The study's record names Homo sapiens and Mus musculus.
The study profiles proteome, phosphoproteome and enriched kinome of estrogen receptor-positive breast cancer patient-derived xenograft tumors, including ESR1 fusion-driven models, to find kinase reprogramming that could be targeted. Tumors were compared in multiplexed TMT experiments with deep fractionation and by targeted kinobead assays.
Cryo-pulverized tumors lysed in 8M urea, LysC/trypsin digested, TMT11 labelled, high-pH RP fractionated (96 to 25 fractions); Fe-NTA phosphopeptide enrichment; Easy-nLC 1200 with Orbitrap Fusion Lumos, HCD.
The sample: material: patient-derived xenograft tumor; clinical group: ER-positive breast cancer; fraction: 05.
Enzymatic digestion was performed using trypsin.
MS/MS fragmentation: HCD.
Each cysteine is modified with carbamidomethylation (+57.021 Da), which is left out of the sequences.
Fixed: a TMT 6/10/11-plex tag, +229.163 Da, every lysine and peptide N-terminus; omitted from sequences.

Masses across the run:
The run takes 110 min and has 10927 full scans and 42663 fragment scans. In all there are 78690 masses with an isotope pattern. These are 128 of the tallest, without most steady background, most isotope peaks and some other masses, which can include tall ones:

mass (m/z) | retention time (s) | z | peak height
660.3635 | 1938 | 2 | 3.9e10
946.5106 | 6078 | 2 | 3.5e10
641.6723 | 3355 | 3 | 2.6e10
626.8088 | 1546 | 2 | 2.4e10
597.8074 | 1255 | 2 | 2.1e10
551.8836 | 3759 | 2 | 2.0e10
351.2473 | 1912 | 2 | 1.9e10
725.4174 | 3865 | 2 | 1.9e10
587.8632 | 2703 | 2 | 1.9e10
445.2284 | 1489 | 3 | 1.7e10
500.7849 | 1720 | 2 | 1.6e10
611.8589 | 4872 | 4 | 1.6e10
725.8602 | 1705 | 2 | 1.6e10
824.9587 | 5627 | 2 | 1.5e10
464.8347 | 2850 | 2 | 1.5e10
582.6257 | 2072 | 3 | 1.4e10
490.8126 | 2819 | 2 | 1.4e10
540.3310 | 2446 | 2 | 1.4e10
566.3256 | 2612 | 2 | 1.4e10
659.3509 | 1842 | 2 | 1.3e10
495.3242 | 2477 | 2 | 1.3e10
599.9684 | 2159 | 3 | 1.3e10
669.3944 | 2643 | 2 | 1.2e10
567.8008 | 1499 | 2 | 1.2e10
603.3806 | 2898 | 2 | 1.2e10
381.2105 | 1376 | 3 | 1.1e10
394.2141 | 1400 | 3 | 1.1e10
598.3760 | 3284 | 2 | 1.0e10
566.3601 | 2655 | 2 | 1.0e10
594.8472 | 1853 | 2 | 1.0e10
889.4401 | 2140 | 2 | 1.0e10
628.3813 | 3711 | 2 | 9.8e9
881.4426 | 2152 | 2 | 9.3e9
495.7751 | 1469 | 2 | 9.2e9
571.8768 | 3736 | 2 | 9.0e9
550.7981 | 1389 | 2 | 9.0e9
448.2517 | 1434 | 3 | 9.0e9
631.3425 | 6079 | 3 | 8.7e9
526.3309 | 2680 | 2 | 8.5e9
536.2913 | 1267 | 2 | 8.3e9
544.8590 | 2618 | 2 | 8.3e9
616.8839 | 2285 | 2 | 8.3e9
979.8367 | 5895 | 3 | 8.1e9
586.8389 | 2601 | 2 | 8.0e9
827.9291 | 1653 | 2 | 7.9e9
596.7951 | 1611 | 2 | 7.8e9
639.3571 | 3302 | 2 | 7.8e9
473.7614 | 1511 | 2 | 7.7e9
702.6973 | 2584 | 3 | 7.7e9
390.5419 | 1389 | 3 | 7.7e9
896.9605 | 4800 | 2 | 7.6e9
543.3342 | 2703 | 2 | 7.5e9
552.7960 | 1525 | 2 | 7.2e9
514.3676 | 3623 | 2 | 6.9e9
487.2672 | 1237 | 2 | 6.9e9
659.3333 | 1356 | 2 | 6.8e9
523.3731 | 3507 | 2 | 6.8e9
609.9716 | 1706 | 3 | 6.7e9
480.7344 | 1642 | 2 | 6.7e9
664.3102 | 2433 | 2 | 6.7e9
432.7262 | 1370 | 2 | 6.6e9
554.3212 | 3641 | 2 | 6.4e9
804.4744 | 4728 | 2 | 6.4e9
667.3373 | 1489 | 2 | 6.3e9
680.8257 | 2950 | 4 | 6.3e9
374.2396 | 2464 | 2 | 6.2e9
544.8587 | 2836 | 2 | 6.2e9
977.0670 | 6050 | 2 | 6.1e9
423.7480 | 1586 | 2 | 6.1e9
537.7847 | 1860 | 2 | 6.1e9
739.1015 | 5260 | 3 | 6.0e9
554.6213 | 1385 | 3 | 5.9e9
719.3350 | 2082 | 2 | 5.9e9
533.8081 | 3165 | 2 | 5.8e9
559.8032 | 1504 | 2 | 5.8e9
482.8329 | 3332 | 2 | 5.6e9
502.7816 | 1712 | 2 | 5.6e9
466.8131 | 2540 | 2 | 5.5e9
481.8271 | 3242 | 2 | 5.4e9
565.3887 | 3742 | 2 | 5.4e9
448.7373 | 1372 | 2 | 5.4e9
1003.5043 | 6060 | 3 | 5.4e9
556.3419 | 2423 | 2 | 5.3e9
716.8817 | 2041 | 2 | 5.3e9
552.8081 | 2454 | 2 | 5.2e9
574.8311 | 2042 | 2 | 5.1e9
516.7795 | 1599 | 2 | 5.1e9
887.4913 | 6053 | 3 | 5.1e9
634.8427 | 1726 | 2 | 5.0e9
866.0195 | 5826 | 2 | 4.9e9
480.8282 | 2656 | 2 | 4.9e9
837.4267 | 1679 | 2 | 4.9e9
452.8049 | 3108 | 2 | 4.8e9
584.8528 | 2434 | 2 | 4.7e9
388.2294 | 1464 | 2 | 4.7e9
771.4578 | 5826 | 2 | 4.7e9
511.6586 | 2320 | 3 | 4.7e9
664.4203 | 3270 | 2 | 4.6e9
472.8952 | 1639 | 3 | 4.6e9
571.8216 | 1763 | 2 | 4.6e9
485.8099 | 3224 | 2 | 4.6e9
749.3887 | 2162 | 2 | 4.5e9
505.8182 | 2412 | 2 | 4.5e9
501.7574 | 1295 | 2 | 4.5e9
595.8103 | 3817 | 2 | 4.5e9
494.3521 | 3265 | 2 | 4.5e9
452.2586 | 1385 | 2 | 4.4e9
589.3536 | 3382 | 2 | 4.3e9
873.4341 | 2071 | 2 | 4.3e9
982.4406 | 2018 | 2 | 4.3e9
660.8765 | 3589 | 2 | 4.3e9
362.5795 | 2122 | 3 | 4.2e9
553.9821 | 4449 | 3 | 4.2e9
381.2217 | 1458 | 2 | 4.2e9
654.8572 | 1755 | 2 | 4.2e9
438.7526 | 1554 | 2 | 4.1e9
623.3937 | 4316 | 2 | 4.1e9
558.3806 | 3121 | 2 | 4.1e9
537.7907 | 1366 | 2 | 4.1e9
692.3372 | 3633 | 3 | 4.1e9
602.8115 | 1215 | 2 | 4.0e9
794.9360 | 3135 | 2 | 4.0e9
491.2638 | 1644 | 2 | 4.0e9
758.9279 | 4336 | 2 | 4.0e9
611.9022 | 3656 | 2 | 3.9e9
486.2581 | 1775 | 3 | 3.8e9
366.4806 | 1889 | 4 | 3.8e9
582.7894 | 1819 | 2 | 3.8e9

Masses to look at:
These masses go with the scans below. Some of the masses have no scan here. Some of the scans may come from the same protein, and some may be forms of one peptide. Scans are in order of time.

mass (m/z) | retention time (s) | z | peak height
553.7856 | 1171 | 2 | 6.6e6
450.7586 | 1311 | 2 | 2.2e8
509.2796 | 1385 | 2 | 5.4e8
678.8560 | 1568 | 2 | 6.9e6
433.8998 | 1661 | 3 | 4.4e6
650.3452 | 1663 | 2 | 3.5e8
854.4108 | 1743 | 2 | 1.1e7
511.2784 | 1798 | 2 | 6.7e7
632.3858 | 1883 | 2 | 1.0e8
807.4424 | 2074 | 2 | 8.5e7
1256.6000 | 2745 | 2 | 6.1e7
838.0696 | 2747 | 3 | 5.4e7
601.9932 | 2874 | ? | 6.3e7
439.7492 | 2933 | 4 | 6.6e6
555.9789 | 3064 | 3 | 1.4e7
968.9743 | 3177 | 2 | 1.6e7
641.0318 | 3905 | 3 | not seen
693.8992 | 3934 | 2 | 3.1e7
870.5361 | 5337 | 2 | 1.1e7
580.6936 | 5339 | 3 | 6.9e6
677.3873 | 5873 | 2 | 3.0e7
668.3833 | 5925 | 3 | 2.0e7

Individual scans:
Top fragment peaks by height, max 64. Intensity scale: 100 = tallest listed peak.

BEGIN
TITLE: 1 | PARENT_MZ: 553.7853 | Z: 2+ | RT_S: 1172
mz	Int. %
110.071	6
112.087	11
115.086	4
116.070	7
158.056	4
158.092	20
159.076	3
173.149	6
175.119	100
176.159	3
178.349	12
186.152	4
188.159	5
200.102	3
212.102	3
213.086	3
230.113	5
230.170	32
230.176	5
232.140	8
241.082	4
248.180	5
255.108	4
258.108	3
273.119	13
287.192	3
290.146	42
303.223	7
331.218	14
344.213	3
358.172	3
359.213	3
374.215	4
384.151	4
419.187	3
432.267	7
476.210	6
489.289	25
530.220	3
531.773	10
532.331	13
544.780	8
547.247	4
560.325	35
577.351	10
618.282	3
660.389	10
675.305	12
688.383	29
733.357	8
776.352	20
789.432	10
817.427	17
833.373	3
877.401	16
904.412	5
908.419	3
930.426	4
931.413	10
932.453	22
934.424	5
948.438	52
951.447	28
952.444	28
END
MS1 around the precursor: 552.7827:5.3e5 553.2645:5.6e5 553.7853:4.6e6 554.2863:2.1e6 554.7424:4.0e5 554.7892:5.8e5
Peaks accounted for: {"112.087": "imm. R-NH3", "158.092": "y1-NH3", "159.076": "TG internal", "175.119": "y1", "200.102": "AQ internal", "212.102": "TGA-H2O internal", "230.113": "TGA internal", "230.170": "tag ion", "258.108": "QE internal", "273.119": "y2-NH3", "290.146": "y2", "303.223": "a1", "331.218": "b1", "358.172": "TGAQ internal", "419.187": "y3", "432.267": "b2", "489.289": "b3", "530.220": "y4-NH3", "532.331": "a4", "544.780": "precursor-H2O++", "547.247": "y4", "560.325": "b4", "618.282": "y5", "660.389": "a5", "675.305": "y6", "688.383": "b5", "776.352": "y7", "789.432": "a6", "817.427": "b6", "932.453": "b7"}
Putative IDs:
#1 TTGAQEDR | high
From: Cytoplasmic dynein 1 light intermediate chain 1 (Dync1li1, Q8R1Q8, Mus musculus)

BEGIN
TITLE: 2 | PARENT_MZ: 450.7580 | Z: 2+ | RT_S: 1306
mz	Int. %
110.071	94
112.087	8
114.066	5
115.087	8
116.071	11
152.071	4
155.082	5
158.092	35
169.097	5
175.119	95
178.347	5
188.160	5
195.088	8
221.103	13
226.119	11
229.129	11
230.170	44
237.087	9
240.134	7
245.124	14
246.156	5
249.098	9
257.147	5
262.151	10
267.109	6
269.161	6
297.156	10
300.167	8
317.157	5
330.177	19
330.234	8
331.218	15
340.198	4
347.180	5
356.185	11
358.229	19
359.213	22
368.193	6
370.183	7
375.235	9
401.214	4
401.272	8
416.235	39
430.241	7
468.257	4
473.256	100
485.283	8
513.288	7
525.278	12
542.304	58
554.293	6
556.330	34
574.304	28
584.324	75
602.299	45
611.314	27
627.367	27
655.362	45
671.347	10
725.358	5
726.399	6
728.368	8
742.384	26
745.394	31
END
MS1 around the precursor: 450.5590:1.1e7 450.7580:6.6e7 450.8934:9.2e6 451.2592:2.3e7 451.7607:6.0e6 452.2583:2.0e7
Peaks accounted for: {"112.087": "imm. R-NH3", "158.092": "y1-NH3", "175.119": "y1", "226.119": "GPA internal", "229.129": "y2-NH3", "230.170": "tag ion", "240.134": "PAA internal", "246.156": "y2", "297.156": "GPAA internal", "300.167": "y3-NH3", "331.218": "a1", "359.213": "b1", "416.235": "b2", "468.257": "y5-NH3", "485.283": "y5", "513.288": "b3", "525.278": "y6-NH3", "542.304": "y6", "556.330": "a4", "584.324": "b4", "627.367": "a5", "655.362": "b5", "726.399": "b6"}
Putative IDs:
#1 EGPAAAR | high
From: Protein transport protein Sec16A (SEC16A, O15027)

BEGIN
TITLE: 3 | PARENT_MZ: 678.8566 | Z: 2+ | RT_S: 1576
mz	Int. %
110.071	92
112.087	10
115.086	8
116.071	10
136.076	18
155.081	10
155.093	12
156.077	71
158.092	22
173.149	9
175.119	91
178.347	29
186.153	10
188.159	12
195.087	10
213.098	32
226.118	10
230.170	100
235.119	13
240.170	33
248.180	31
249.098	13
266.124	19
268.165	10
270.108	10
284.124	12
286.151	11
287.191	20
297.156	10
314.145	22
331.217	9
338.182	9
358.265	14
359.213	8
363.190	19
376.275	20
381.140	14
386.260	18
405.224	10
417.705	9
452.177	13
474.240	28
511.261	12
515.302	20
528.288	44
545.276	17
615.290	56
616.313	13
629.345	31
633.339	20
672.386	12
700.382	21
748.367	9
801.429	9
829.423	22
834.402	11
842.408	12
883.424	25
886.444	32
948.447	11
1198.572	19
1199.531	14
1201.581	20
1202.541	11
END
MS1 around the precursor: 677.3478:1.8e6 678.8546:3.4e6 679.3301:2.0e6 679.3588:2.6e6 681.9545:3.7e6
Peaks accounted for: {"112.087": "imm. R-NH3", "158.092": "y1-NH3", "175.119": "y1", "226.118": "GPA internal", "230.170": "tag ion", "284.124": "EGP internal", "286.151": "y2-NH3", "287.191": "b1", "297.156": "PAQ internal", "358.265": "a2", "386.260": "b2", "511.261": "y5-NH3", "515.302": "b3", "528.288": "y5", "629.345": "b4", "672.386": "a5", "700.382": "b5", "801.429": "a6", "829.423": "b6", "842.408": "y8", "886.444": "b7"}
Putative IDs:
#1 GVENAEGPAQR | high
From: Protein phosphatase 1 regulatory subunit 12C (Ppp1r12c, Q3UMT1, Mus musculus)

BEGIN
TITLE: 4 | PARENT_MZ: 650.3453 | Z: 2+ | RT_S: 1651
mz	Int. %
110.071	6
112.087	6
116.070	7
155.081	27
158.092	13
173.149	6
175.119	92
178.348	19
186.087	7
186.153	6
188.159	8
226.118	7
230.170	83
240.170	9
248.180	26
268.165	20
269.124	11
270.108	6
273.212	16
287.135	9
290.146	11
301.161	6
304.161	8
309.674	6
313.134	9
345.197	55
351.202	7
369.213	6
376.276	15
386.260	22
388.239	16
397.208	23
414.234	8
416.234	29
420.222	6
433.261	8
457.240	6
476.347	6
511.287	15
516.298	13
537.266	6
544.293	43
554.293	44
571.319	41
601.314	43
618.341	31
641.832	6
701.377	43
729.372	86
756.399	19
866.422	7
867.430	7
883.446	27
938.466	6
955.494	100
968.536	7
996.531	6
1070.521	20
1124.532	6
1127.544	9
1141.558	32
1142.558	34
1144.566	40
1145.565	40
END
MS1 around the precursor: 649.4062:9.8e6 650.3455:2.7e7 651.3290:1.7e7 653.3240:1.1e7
Peaks accounted for: {"112.087": "imm. R-NH3", "155.081": "PG internal", "158.092": "y1-NH3", "175.119": "y1", "186.087": "QG internal", "226.118": "QP internal", "230.170": "tag ion", "268.165": "PGL internal", "287.135": "y2-NH3", "304.161": "y2", "345.197": "b1", "388.239": "a2", "397.208": "PGLE internal", "416.234": "b2", "457.240": "y4-NH3", "516.298": "a3", "544.293": "b3", "554.293": "y5-NH3", "571.319": "y5", "601.314": "b4", "641.832": "precursor-NH3++", "701.377": "a5", "729.372": "b5", "756.399": "y7", "866.422": "b7-NH3", "867.430": "y8-NH3", "883.446": "b7", "938.466": "y9-NH3", "955.494": "y9", "968.536": "a8", "996.531": "b8"}
Putative IDs:
#1 DAQGQPGLER | high
From: Protein transport protein Sec16A (SEC16A, O15027)

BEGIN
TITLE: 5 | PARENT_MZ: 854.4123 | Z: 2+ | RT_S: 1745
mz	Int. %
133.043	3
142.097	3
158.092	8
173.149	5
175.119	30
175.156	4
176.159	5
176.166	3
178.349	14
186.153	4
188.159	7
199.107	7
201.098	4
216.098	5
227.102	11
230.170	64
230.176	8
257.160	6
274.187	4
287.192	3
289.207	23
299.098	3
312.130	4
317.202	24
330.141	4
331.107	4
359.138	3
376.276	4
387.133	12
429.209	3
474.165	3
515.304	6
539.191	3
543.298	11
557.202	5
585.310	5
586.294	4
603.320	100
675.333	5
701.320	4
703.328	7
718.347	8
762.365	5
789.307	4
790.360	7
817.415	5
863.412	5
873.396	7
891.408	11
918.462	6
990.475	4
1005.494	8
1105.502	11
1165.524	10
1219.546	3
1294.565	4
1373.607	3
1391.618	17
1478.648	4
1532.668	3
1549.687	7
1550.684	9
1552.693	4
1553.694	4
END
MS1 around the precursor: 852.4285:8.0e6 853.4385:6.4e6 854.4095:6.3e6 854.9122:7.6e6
Peaks accounted for: {"133.043": "imm. C(cam)", "158.092": "y1-NH3", "175.119": "y1", "199.107": "PE-CO internal", "216.098": "SQ internal", "227.102": "PE internal", "230.170": "tag ion", "257.160": "y2-NH3", "274.187": "y2", "289.207": "a1", "317.202": "b1", "330.141": "GGSQ internal", "387.133": "PEC internal", "474.165": "PECS internal", "515.304": "a3", "543.298": "b3", "585.310": "y6-H2O", "586.294": "y6-NH3", "603.320": "y6", "675.333": "a4", "701.320": "y7-NH3", "703.328": "b4", "718.347": "y7", "762.365": "a5", "790.360": "b5", "817.415": "y8", "863.412": "a6", "873.396": "b6-H2O", "891.408": "b6", "918.462": "y9", "990.475": "b7", "1005.494": "y10", "1105.502": "b8", "1165.524": "y11", "1219.546": "b10", "1294.565": "y12", "1373.607": "y13-H2O", "1391.618": "y13"}
Putative IDs:
#1 SPECSTVDGGSQVR | high
From: Protein phosphatase 1 regulatory subunit 12C (Ppp1r12c, Q3UMT1, Mus musculus)

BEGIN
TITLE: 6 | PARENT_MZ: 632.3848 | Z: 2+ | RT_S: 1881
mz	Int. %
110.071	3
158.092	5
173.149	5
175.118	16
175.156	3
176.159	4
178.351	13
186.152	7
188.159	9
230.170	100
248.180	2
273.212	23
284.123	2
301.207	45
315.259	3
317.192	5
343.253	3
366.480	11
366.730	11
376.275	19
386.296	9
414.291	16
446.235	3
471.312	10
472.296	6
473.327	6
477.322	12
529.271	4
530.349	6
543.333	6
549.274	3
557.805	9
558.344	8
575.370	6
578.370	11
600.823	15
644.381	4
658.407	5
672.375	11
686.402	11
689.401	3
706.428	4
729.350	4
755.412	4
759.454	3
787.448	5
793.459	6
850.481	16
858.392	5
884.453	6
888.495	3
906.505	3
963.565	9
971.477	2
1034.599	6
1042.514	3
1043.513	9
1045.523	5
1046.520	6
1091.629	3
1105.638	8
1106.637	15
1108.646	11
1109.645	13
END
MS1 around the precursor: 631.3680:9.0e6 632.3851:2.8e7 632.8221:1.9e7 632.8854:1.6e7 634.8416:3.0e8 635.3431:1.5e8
Peaks accounted for: {"230.170": "tag ion", "273.212": "a1", "301.207": "b1", "376.275": "y1", "386.296": "a2", "414.291": "b2", "471.312": "b3", "477.322": "y2", "530.349": "a4", "558.344": "b4", "578.370": "y3", "658.407": "a5", "686.402": "b5", "689.401": "y4-NH3", "706.428": "y4", "759.454": "a6", "787.448": "b6", "793.459": "y5", "850.481": "y6", "888.495": "b7", "963.565": "y7"}
Putative IDs:
#1 AIGSQTTK | high
From: PEST proteolytic signal-containing nuclear protein (PCNP, Q8WW12)

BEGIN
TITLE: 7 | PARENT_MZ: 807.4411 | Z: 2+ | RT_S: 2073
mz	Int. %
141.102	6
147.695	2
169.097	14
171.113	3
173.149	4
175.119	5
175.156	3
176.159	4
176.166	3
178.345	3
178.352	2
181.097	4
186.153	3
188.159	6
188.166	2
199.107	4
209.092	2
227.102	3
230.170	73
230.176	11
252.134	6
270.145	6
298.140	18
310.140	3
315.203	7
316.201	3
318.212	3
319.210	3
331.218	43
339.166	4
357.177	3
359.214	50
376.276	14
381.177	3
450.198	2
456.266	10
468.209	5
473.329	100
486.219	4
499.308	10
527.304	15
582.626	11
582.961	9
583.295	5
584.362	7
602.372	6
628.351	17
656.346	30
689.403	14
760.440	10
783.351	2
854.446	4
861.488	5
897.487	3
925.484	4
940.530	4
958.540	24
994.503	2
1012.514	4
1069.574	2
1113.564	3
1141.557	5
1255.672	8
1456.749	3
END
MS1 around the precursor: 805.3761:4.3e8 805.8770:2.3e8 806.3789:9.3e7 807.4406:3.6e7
Peaks accounted for: {"141.102": "PA-CO internal", "169.097": "PA internal", "171.113": "PT-CO internal", "181.097": "PT-H2O internal", "199.107": "PT internal", "209.092": "EP-H2O internal", "227.102": "EP internal", "230.170": "tag ion", "252.134": "PTA-H2O internal", "270.145": "PTA internal", "298.140": "PAE internal", "331.218": "a1", "357.177": "PTAS internal", "359.214": "b1", "376.276": "y1", "456.266": "b2", "473.329": "y2", "486.219": "PTASE internal", "499.308": "a3", "527.304": "b3", "584.362": "y3-H2O", "602.372": "y3", "628.351": "a4", "656.346": "b4", "689.403": "y4", "760.440": "y5", "854.446": "b6", "861.488": "y6", "897.487": "a7", "925.484": "b7", "940.530": "y7-H2O", "958.540": "y7", "994.503": "b8-H2O", "1012.514": "b8", "1069.574": "y8-H2O", "1113.564": "a9", "1141.557": "b9", "1255.672": "y10"}
Putative IDs:
#1 EPAEPTASEPK | high
From: PDZ and LIM domain protein 4 (Pdlim4, P70271, Mus musculus)

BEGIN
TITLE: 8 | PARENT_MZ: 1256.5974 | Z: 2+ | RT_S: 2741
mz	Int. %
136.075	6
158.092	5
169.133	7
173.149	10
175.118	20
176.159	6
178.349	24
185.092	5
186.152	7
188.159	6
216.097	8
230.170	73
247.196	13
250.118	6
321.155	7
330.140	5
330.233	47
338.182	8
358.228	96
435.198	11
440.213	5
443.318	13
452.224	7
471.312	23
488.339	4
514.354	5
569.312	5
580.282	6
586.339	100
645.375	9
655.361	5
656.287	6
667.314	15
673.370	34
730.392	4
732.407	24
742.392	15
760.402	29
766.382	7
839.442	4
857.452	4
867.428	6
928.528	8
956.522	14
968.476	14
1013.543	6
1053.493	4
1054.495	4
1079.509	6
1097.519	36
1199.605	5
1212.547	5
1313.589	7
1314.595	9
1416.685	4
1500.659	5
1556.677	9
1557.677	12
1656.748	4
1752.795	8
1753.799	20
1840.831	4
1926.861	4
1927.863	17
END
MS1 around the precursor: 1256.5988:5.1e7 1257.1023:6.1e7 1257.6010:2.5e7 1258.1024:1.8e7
Peaks accounted for: {"136.075": "imm. Y", "158.092": "y1-NH3", "175.118": "y1", "185.092": "SP internal", "216.097": "SQ internal", "230.170": "tag ion", "321.155": "y2-NH3", "330.140": "SQN internal", "330.233": "a1", "338.182": "y2", "358.228": "b1", "435.198": "y3-NH3", "440.213": "PVGGE internal", "443.318": "a2", "452.224": "y3", "471.312": "b2", "569.312": "b3-NH3", "580.282": "y4", "586.339": "b3", "645.375": "a4", "655.361": "b4-H2O", "667.314": "y5", "673.370": "b4", "732.407": "a5", "742.392": "b5-H2O", "760.402": "b5", "766.382": "y6", "839.442": "b6-H2O", "857.452": "b6", "867.428": "y7", "928.528": "a7", "956.522": "b7", "968.476": "y8", "1013.543": "b8", "1079.509": "y9-H2O", "1097.519": "y9", "1199.605": "b10", "1212.547": "y10", "1313.589": "y11", "1314.595": "y11 isotope", "1556.677": "y14", "1557.677": "y14 isotope", "1752.795": "y16", "1926.861": "y18"}
Putative IDs:
#1 QIDSSPVGGETDETTVSQNYR | high
From: Protein transport protein Sec16A (SEC16A, O15027)

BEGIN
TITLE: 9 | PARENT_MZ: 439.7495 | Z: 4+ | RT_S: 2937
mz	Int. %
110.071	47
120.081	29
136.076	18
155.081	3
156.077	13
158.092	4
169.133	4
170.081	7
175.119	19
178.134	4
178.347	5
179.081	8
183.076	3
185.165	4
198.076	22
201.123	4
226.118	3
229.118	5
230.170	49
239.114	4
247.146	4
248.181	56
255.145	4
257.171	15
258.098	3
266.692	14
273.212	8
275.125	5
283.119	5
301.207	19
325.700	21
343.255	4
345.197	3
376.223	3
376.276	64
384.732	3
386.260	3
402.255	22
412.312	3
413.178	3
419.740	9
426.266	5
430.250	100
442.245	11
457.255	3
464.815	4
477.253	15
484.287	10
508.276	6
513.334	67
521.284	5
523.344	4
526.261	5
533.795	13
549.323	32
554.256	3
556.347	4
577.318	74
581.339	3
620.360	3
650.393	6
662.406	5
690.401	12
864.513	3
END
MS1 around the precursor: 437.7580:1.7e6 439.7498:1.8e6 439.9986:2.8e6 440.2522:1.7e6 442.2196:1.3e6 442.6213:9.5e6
Peaks accounted for: {"110.071": "imm. H", "120.081": "imm. F", "201.123": "LD-CO internal", "229.118": "LD internal", "230.170": "tag ion", "239.114": "TH internal", "257.171": "y2++", "273.212": "a1", "275.125": "HH internal", "301.207": "b1", "325.700": "y3++", "376.223": "y4++", "376.276": "y1", "402.255": "a2", "419.740": "y5++", "430.250": "b2", "477.253": "y6++", "513.334": "y2", "533.795": "y7++", "549.323": "a3", "577.318": "b3", "650.393": "y3", "662.406": "a4", "690.401": "b4"}
Putative IDs:
#1 AEFILDSTHHK | high
From: Intermembrane lipid transfer protein VPS13B (VPS13B, Q7Z7G8)

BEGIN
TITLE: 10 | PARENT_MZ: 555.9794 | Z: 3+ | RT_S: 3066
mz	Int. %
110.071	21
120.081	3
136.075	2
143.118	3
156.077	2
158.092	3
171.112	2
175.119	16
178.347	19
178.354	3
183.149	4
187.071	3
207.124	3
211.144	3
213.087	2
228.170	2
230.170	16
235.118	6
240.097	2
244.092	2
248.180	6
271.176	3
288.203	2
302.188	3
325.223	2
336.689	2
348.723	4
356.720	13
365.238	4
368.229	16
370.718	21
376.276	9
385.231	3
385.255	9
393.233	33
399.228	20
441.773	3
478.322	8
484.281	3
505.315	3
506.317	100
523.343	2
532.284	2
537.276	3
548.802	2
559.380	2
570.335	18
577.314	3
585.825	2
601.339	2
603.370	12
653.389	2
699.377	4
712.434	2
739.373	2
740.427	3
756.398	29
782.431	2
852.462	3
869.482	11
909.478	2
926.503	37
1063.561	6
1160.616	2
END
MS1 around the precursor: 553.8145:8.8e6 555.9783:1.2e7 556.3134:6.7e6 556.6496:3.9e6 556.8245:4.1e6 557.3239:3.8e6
Peaks accounted for: {"110.071": "imm. H", "136.075": "imm. Y", "143.118": "GL-CO internal", "158.092": "y1-NH3", "171.112": "GL internal", "175.119": "y1", "183.149": "LP-CO internal", "187.071": "GE internal", "207.124": "PH-CO internal", "211.144": "LP internal", "230.170": "tag ion", "235.118": "PH internal", "244.092": "GEG internal", "271.176": "y2-NH3", "288.203": "y2", "365.238": "a1", "368.229": "y3-NH3", "370.718": "b4++", "385.255": "y3", "393.233": "b1", "399.228": "b5++", "478.322": "a2", "484.281": "b7++", "506.317": "b2", "532.284": "y10++", "548.802": "b8++", "570.335": "y5", "577.314": "b9++", "603.370": "b3", "699.377": "y6", "712.434": "a4", "739.373": "y7-NH3", "740.427": "b4", "756.398": "y7", "852.462": "y8-NH3", "869.482": "y8", "909.478": "y9-NH3", "926.503": "y9", "1063.561": "y10", "1160.616": "y11"}
Putative IDs:
#1 YLPHGLGEGQPLR | high
From: Metallo-beta-lactamase domain-containing protein 1 (MBLAC1, A4D2B0)

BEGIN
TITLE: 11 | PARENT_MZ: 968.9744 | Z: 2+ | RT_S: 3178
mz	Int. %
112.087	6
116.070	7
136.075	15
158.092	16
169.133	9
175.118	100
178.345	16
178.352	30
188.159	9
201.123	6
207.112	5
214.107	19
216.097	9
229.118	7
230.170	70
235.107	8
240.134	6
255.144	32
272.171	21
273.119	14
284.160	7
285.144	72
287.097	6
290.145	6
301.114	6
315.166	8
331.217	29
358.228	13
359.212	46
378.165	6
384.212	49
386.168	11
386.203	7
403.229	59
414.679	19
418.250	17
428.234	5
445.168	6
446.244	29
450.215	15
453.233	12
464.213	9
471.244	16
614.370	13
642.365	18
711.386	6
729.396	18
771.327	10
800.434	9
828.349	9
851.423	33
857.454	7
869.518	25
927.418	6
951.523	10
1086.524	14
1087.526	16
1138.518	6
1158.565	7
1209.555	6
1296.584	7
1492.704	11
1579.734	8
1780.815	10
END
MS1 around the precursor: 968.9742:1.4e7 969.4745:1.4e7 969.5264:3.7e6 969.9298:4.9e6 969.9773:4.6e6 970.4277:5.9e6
Peaks accounted for: {"112.087": "imm. R-NH3", "136.075": "imm. Y", "158.092": "y1-NH3", "175.118": "y1", "201.123": "DL-CO internal", "207.112": "AY-CO internal", "216.097": "SAG internal", "229.118": "DL internal", "230.170": "tag ion", "235.107": "AY internal", "273.119": "y2-NH3", "284.160": "SPV internal", "287.097": "GND internal", "290.145": "y2", "301.114": "NDA internal", "315.166": "VSAG internal", "331.217": "a1", "359.212": "b1", "378.165": "YVD internal", "386.203": "y3-NH3", "403.229": "y3", "418.250": "a2", "428.234": "b2-H2O", "446.244": "b2", "614.370": "a4", "642.365": "b4", "711.386": "b5-H2O", "729.396": "b5", "800.434": "b6", "851.423": "y7", "857.454": "b7", "1086.524": "b9", "1087.526": "b9 isotope"}
Putative IDs:
#1 ESPVSAGNDAYVDLDR | high
From: Protein Hook homolog 3 (HOOK3, Q86VS8)

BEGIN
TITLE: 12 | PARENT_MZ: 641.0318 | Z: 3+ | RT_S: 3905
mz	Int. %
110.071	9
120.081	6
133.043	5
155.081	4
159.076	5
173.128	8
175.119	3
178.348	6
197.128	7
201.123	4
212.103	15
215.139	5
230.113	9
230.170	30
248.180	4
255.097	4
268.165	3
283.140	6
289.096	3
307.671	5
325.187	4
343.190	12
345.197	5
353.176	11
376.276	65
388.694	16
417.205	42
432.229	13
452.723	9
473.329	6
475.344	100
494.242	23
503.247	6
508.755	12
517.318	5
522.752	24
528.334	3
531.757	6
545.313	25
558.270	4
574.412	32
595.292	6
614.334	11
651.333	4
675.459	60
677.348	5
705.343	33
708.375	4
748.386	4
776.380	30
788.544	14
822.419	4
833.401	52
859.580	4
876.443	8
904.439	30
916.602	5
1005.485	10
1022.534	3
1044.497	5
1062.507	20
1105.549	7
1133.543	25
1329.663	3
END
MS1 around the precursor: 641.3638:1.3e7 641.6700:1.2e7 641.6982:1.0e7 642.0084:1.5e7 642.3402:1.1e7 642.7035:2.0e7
Peaks accounted for: {"133.043": "imm. C(cam)", "159.076": "TG internal", "173.128": "SI-CO internal", "197.128": "IT-H2O internal", "201.123": "SI internal", "212.103": "GAT-H2O internal", "215.139": "IT internal", "230.113": "GAT internal", "230.170": "tag ion", "289.096": "CAG internal", "345.197": "b1", "376.276": "y1", "432.229": "b2", "475.344": "y2", "517.318": "a3", "545.313": "b3", "574.412": "y3", "675.459": "y4", "677.348": "a4", "705.343": "b4", "748.386": "a5", "776.380": "b5", "788.544": "y5", "833.401": "b6", "859.580": "y6", "876.443": "a7", "904.439": "b7", "916.602": "y7", "1005.485": "b8", "1044.497": "b9-H2O", "1062.507": "b9", "1105.549": "a10", "1133.543": "b10", "1329.663": "b12-H2O"}
Putative IDs:
#1 DSICAGATGAITVVK | high
From: Perilipin-4 (Plin4, O88492, Mus musculus)

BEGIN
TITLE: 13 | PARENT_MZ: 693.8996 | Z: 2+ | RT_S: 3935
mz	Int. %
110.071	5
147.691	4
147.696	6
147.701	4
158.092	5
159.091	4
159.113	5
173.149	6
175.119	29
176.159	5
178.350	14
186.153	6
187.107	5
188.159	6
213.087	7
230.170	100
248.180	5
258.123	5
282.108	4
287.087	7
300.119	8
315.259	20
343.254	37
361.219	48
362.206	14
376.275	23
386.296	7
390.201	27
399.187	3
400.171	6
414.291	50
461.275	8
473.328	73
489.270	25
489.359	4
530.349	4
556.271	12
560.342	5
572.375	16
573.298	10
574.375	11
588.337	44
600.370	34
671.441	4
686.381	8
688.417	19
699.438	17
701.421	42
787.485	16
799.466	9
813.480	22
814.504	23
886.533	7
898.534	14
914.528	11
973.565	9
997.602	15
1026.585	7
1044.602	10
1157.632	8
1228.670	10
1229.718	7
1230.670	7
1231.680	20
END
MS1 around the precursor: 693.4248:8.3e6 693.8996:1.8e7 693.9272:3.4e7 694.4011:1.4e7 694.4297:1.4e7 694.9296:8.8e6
Peaks accounted for: {"158.092": "y1-NH3", "175.119": "y1", "230.170": "tag ion", "282.108": "PDS-H2O internal", "300.119": "PDS internal", "361.219": "y3", "362.206": "a1", "390.201": "b1", "399.187": "PDSV internal", "461.275": "a2", "489.270": "b2", "556.271": "y5-NH3", "560.342": "a3", "573.298": "y5", "588.337": "b3", "686.381": "y6", "701.421": "b4", "799.466": "y7", "814.504": "b5", "898.534": "y8", "997.602": "y9", "1026.585": "b7"}
Putative IDs:
#1 CVVILPDSVR | high
From: Cystathionine beta-synthase (CBS, P35520)

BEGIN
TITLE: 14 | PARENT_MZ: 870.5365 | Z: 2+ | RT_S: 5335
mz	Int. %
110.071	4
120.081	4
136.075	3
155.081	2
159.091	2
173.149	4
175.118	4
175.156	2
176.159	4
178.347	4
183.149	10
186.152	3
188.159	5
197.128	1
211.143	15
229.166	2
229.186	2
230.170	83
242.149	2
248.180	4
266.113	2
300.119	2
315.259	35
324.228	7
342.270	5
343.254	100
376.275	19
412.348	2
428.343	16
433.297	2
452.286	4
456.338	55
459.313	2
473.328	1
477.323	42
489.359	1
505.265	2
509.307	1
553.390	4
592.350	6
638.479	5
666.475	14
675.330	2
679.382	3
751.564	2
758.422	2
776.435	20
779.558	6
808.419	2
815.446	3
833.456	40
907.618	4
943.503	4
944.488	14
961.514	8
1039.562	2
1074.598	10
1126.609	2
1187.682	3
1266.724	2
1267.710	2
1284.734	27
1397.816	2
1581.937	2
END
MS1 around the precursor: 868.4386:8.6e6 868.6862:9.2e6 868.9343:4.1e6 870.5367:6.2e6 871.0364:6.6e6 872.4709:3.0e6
Peaks accounted for: {"155.081": "GP internal", "183.149": "IP-CO internal", "211.143": "IP internal", "230.170": "tag ion", "242.149": "LQ internal", "300.119": "PSD internal", "315.259": "a1", "324.228": "IPL internal", "343.254": "b1", "376.275": "y1", "428.343": "a2", "452.286": "PLLQ internal", "456.338": "b2", "459.313": "y2-H2O", "477.323": "y2", "509.307": "PLLQG internal", "553.390": "b3", "592.350": "y3", "638.479": "a4", "666.475": "b4", "679.382": "y4", "751.564": "a5", "758.422": "y5-H2O", "776.435": "y5", "779.558": "b5", "815.446": "y6-H2O", "833.456": "y6", "907.618": "b6", "943.503": "y7-H2O", "944.488": "y7-NH3", "961.514": "y7", "1074.598": "y8", "1187.682": "y9", "1266.724": "y10-H2O", "1267.710": "y10-NH3", "1284.734": "y10", "1397.816": "y11"}
Putative IDs:
#1 LIPLLQGPSDTK | high
From: Intermembrane lipid transfer protein VPS13B (VPS13B, Q7Z7G8)

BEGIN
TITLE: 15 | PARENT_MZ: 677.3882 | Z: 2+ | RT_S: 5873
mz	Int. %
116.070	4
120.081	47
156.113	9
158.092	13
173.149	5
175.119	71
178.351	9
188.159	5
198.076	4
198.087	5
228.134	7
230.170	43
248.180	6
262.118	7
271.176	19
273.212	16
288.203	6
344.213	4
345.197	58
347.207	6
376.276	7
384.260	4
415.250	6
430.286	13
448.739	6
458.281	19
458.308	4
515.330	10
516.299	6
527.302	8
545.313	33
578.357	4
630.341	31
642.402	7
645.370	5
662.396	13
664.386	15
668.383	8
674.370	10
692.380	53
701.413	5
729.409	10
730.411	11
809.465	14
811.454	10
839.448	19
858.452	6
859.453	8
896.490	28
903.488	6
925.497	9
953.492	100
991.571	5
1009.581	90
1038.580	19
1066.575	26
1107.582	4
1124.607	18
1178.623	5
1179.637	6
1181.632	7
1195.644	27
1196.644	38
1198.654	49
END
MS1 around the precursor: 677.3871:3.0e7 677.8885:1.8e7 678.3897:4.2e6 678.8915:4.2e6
Peaks accounted for: {"120.081": "imm. F", "158.092": "y1-NH3", "175.119": "y1", "228.134": "GGL internal", "230.170": "tag ion", "262.118": "FGG internal", "271.176": "y2-NH3", "288.203": "y2", "345.197": "b1", "384.260": "y3-NH3", "430.286": "a2", "458.281": "b2", "458.308": "y4", "515.330": "y5", "527.302": "b3-H2O", "545.313": "b3", "645.370": "y6-NH3", "662.396": "y6", "664.386": "a4", "668.383": "precursor-H2O++", "674.370": "b4-H2O", "692.380": "b4", "809.465": "y7", "811.454": "a5", "839.448": "b5", "896.490": "y8", "925.497": "a7", "953.492": "b7", "991.571": "y9-H2O", "1009.581": "y9", "1038.580": "a8", "1066.575": "b8"}
Putative IDs:
#1 DLSFFGGLLR | high
From: Prolyl 3-hydroxylase 1 (P3H1, Q32P28)

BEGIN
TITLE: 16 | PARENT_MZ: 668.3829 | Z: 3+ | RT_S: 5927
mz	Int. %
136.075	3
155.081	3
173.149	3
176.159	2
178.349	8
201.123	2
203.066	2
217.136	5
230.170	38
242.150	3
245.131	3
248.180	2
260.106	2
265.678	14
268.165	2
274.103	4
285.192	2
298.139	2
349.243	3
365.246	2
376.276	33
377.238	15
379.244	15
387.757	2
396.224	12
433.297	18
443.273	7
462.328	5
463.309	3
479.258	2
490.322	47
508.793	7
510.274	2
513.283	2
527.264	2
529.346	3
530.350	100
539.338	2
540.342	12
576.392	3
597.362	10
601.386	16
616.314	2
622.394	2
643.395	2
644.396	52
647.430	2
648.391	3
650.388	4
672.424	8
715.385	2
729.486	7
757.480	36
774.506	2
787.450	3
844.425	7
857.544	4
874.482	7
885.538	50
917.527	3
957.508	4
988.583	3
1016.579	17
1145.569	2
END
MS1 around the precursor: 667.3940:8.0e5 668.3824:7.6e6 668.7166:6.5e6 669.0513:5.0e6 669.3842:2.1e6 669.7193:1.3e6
Peaks accounted for: {"155.081": "PG internal", "201.123": "LS internal", "203.066": "SD internal", "217.136": "ML-CO internal", "230.170": "tag ion", "242.150": "LQ internal", "245.131": "ML internal", "260.106": "QM internal", "265.678": "y3++", "268.165": "IPG internal", "274.103": "SDA internal", "349.243": "a1", "376.276": "y1", "377.238": "b1", "396.224": "PGLQ internal", "433.297": "y2", "462.328": "a2", "490.322": "b2", "527.264": "PGLQM internal", "530.350": "y3", "601.386": "y4", "644.396": "b4", "672.424": "y5", "729.486": "a5", "757.480": "b5", "787.450": "y6", "857.544": "a6", "874.482": "y7", "885.538": "b6", "988.583": "a7", "1016.579": "b7"}
Putative IDs:
#1 FIPGLQMLSDAAPGK | high
From: Dimethyladenosine transferase 1, mitochondrial (TFB1M, Q8WVM0)
Probable co-eluting peptide: EAGEVELMGVLALSK, 3+, precursor 668.72. Ions: y2 463.309, y3 576.392, b4 616.314, y4 647.430, b5 715.385, b6 844.425, b7 957.508, b9 1145.569

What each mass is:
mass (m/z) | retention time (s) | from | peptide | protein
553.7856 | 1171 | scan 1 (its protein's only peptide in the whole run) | TTGAQEDR | Dync1li1 (rests on one peptide)
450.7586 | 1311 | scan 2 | EGPAAAR | SEC16A
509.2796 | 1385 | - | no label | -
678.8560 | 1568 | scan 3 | GVENAEGPAQR | Ppp1r12c
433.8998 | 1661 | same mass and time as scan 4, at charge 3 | DAQGQPGLER | SEC16A
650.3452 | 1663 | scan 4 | DAQGQPGLER | SEC16A
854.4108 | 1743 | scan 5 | SPECSTVDGGSQVR | Ppp1r12c
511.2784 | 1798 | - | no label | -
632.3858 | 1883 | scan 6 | AIGSQTTK | PCNP
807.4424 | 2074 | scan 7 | EPAEPTASEPK | Pdlim4
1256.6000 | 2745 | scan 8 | QIDSSPVGGETDETTVSQNYR | SEC16A
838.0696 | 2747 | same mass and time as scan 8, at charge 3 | QIDSSPVGGETDETTVSQNYR | SEC16A
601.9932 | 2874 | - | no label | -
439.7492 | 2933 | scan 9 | AEFILDSTHHK | VPS13B
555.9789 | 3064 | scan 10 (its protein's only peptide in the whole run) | YLPHGLGEGQPLR | MBLAC1 (rests on one peptide)
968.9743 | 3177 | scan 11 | ESPVSAGNDAYVDLDR | HOOK3
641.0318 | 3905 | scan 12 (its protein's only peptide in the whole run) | DSICAGATGAITVVK | Plin4 (rests on one peptide)
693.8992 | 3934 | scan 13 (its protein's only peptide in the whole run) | CVVILPDSVR | CBS (rests on one peptide)
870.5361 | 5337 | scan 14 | LIPLLQGPSDTK | VPS13B
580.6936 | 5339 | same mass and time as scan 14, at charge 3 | LIPLLQGPSDTK | VPS13B
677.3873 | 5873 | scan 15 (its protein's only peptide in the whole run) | DLSFFGGLLR | P3H1 (rests on one peptide)
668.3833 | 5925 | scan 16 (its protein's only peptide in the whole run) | FIPGLQMLSDAAPGK | TFB1M (rests on one peptide)

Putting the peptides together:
- Scans 2, 4 and 8: 3 peptides of Protein transport protein Sec16A (SEC16A, O15027). These scans cover residues 565-585, 1047-1056 and 2246-2252 of its 2357 residues.
- Scans 3 and 5: 2 peptides of Protein phosphatase 1 regulatory subunit 12C (Ppp1r12c, Q3UMT1, Mus musculus). These scans cover residues 599-609 and 647-660 of its 782 residues.
- Scans 9 and 14: 2 peptides of Intermembrane lipid transfer protein VPS13B (VPS13B, Q7Z7G8). These scans cover residues 511-521 and 891-902 of its 4022 residues.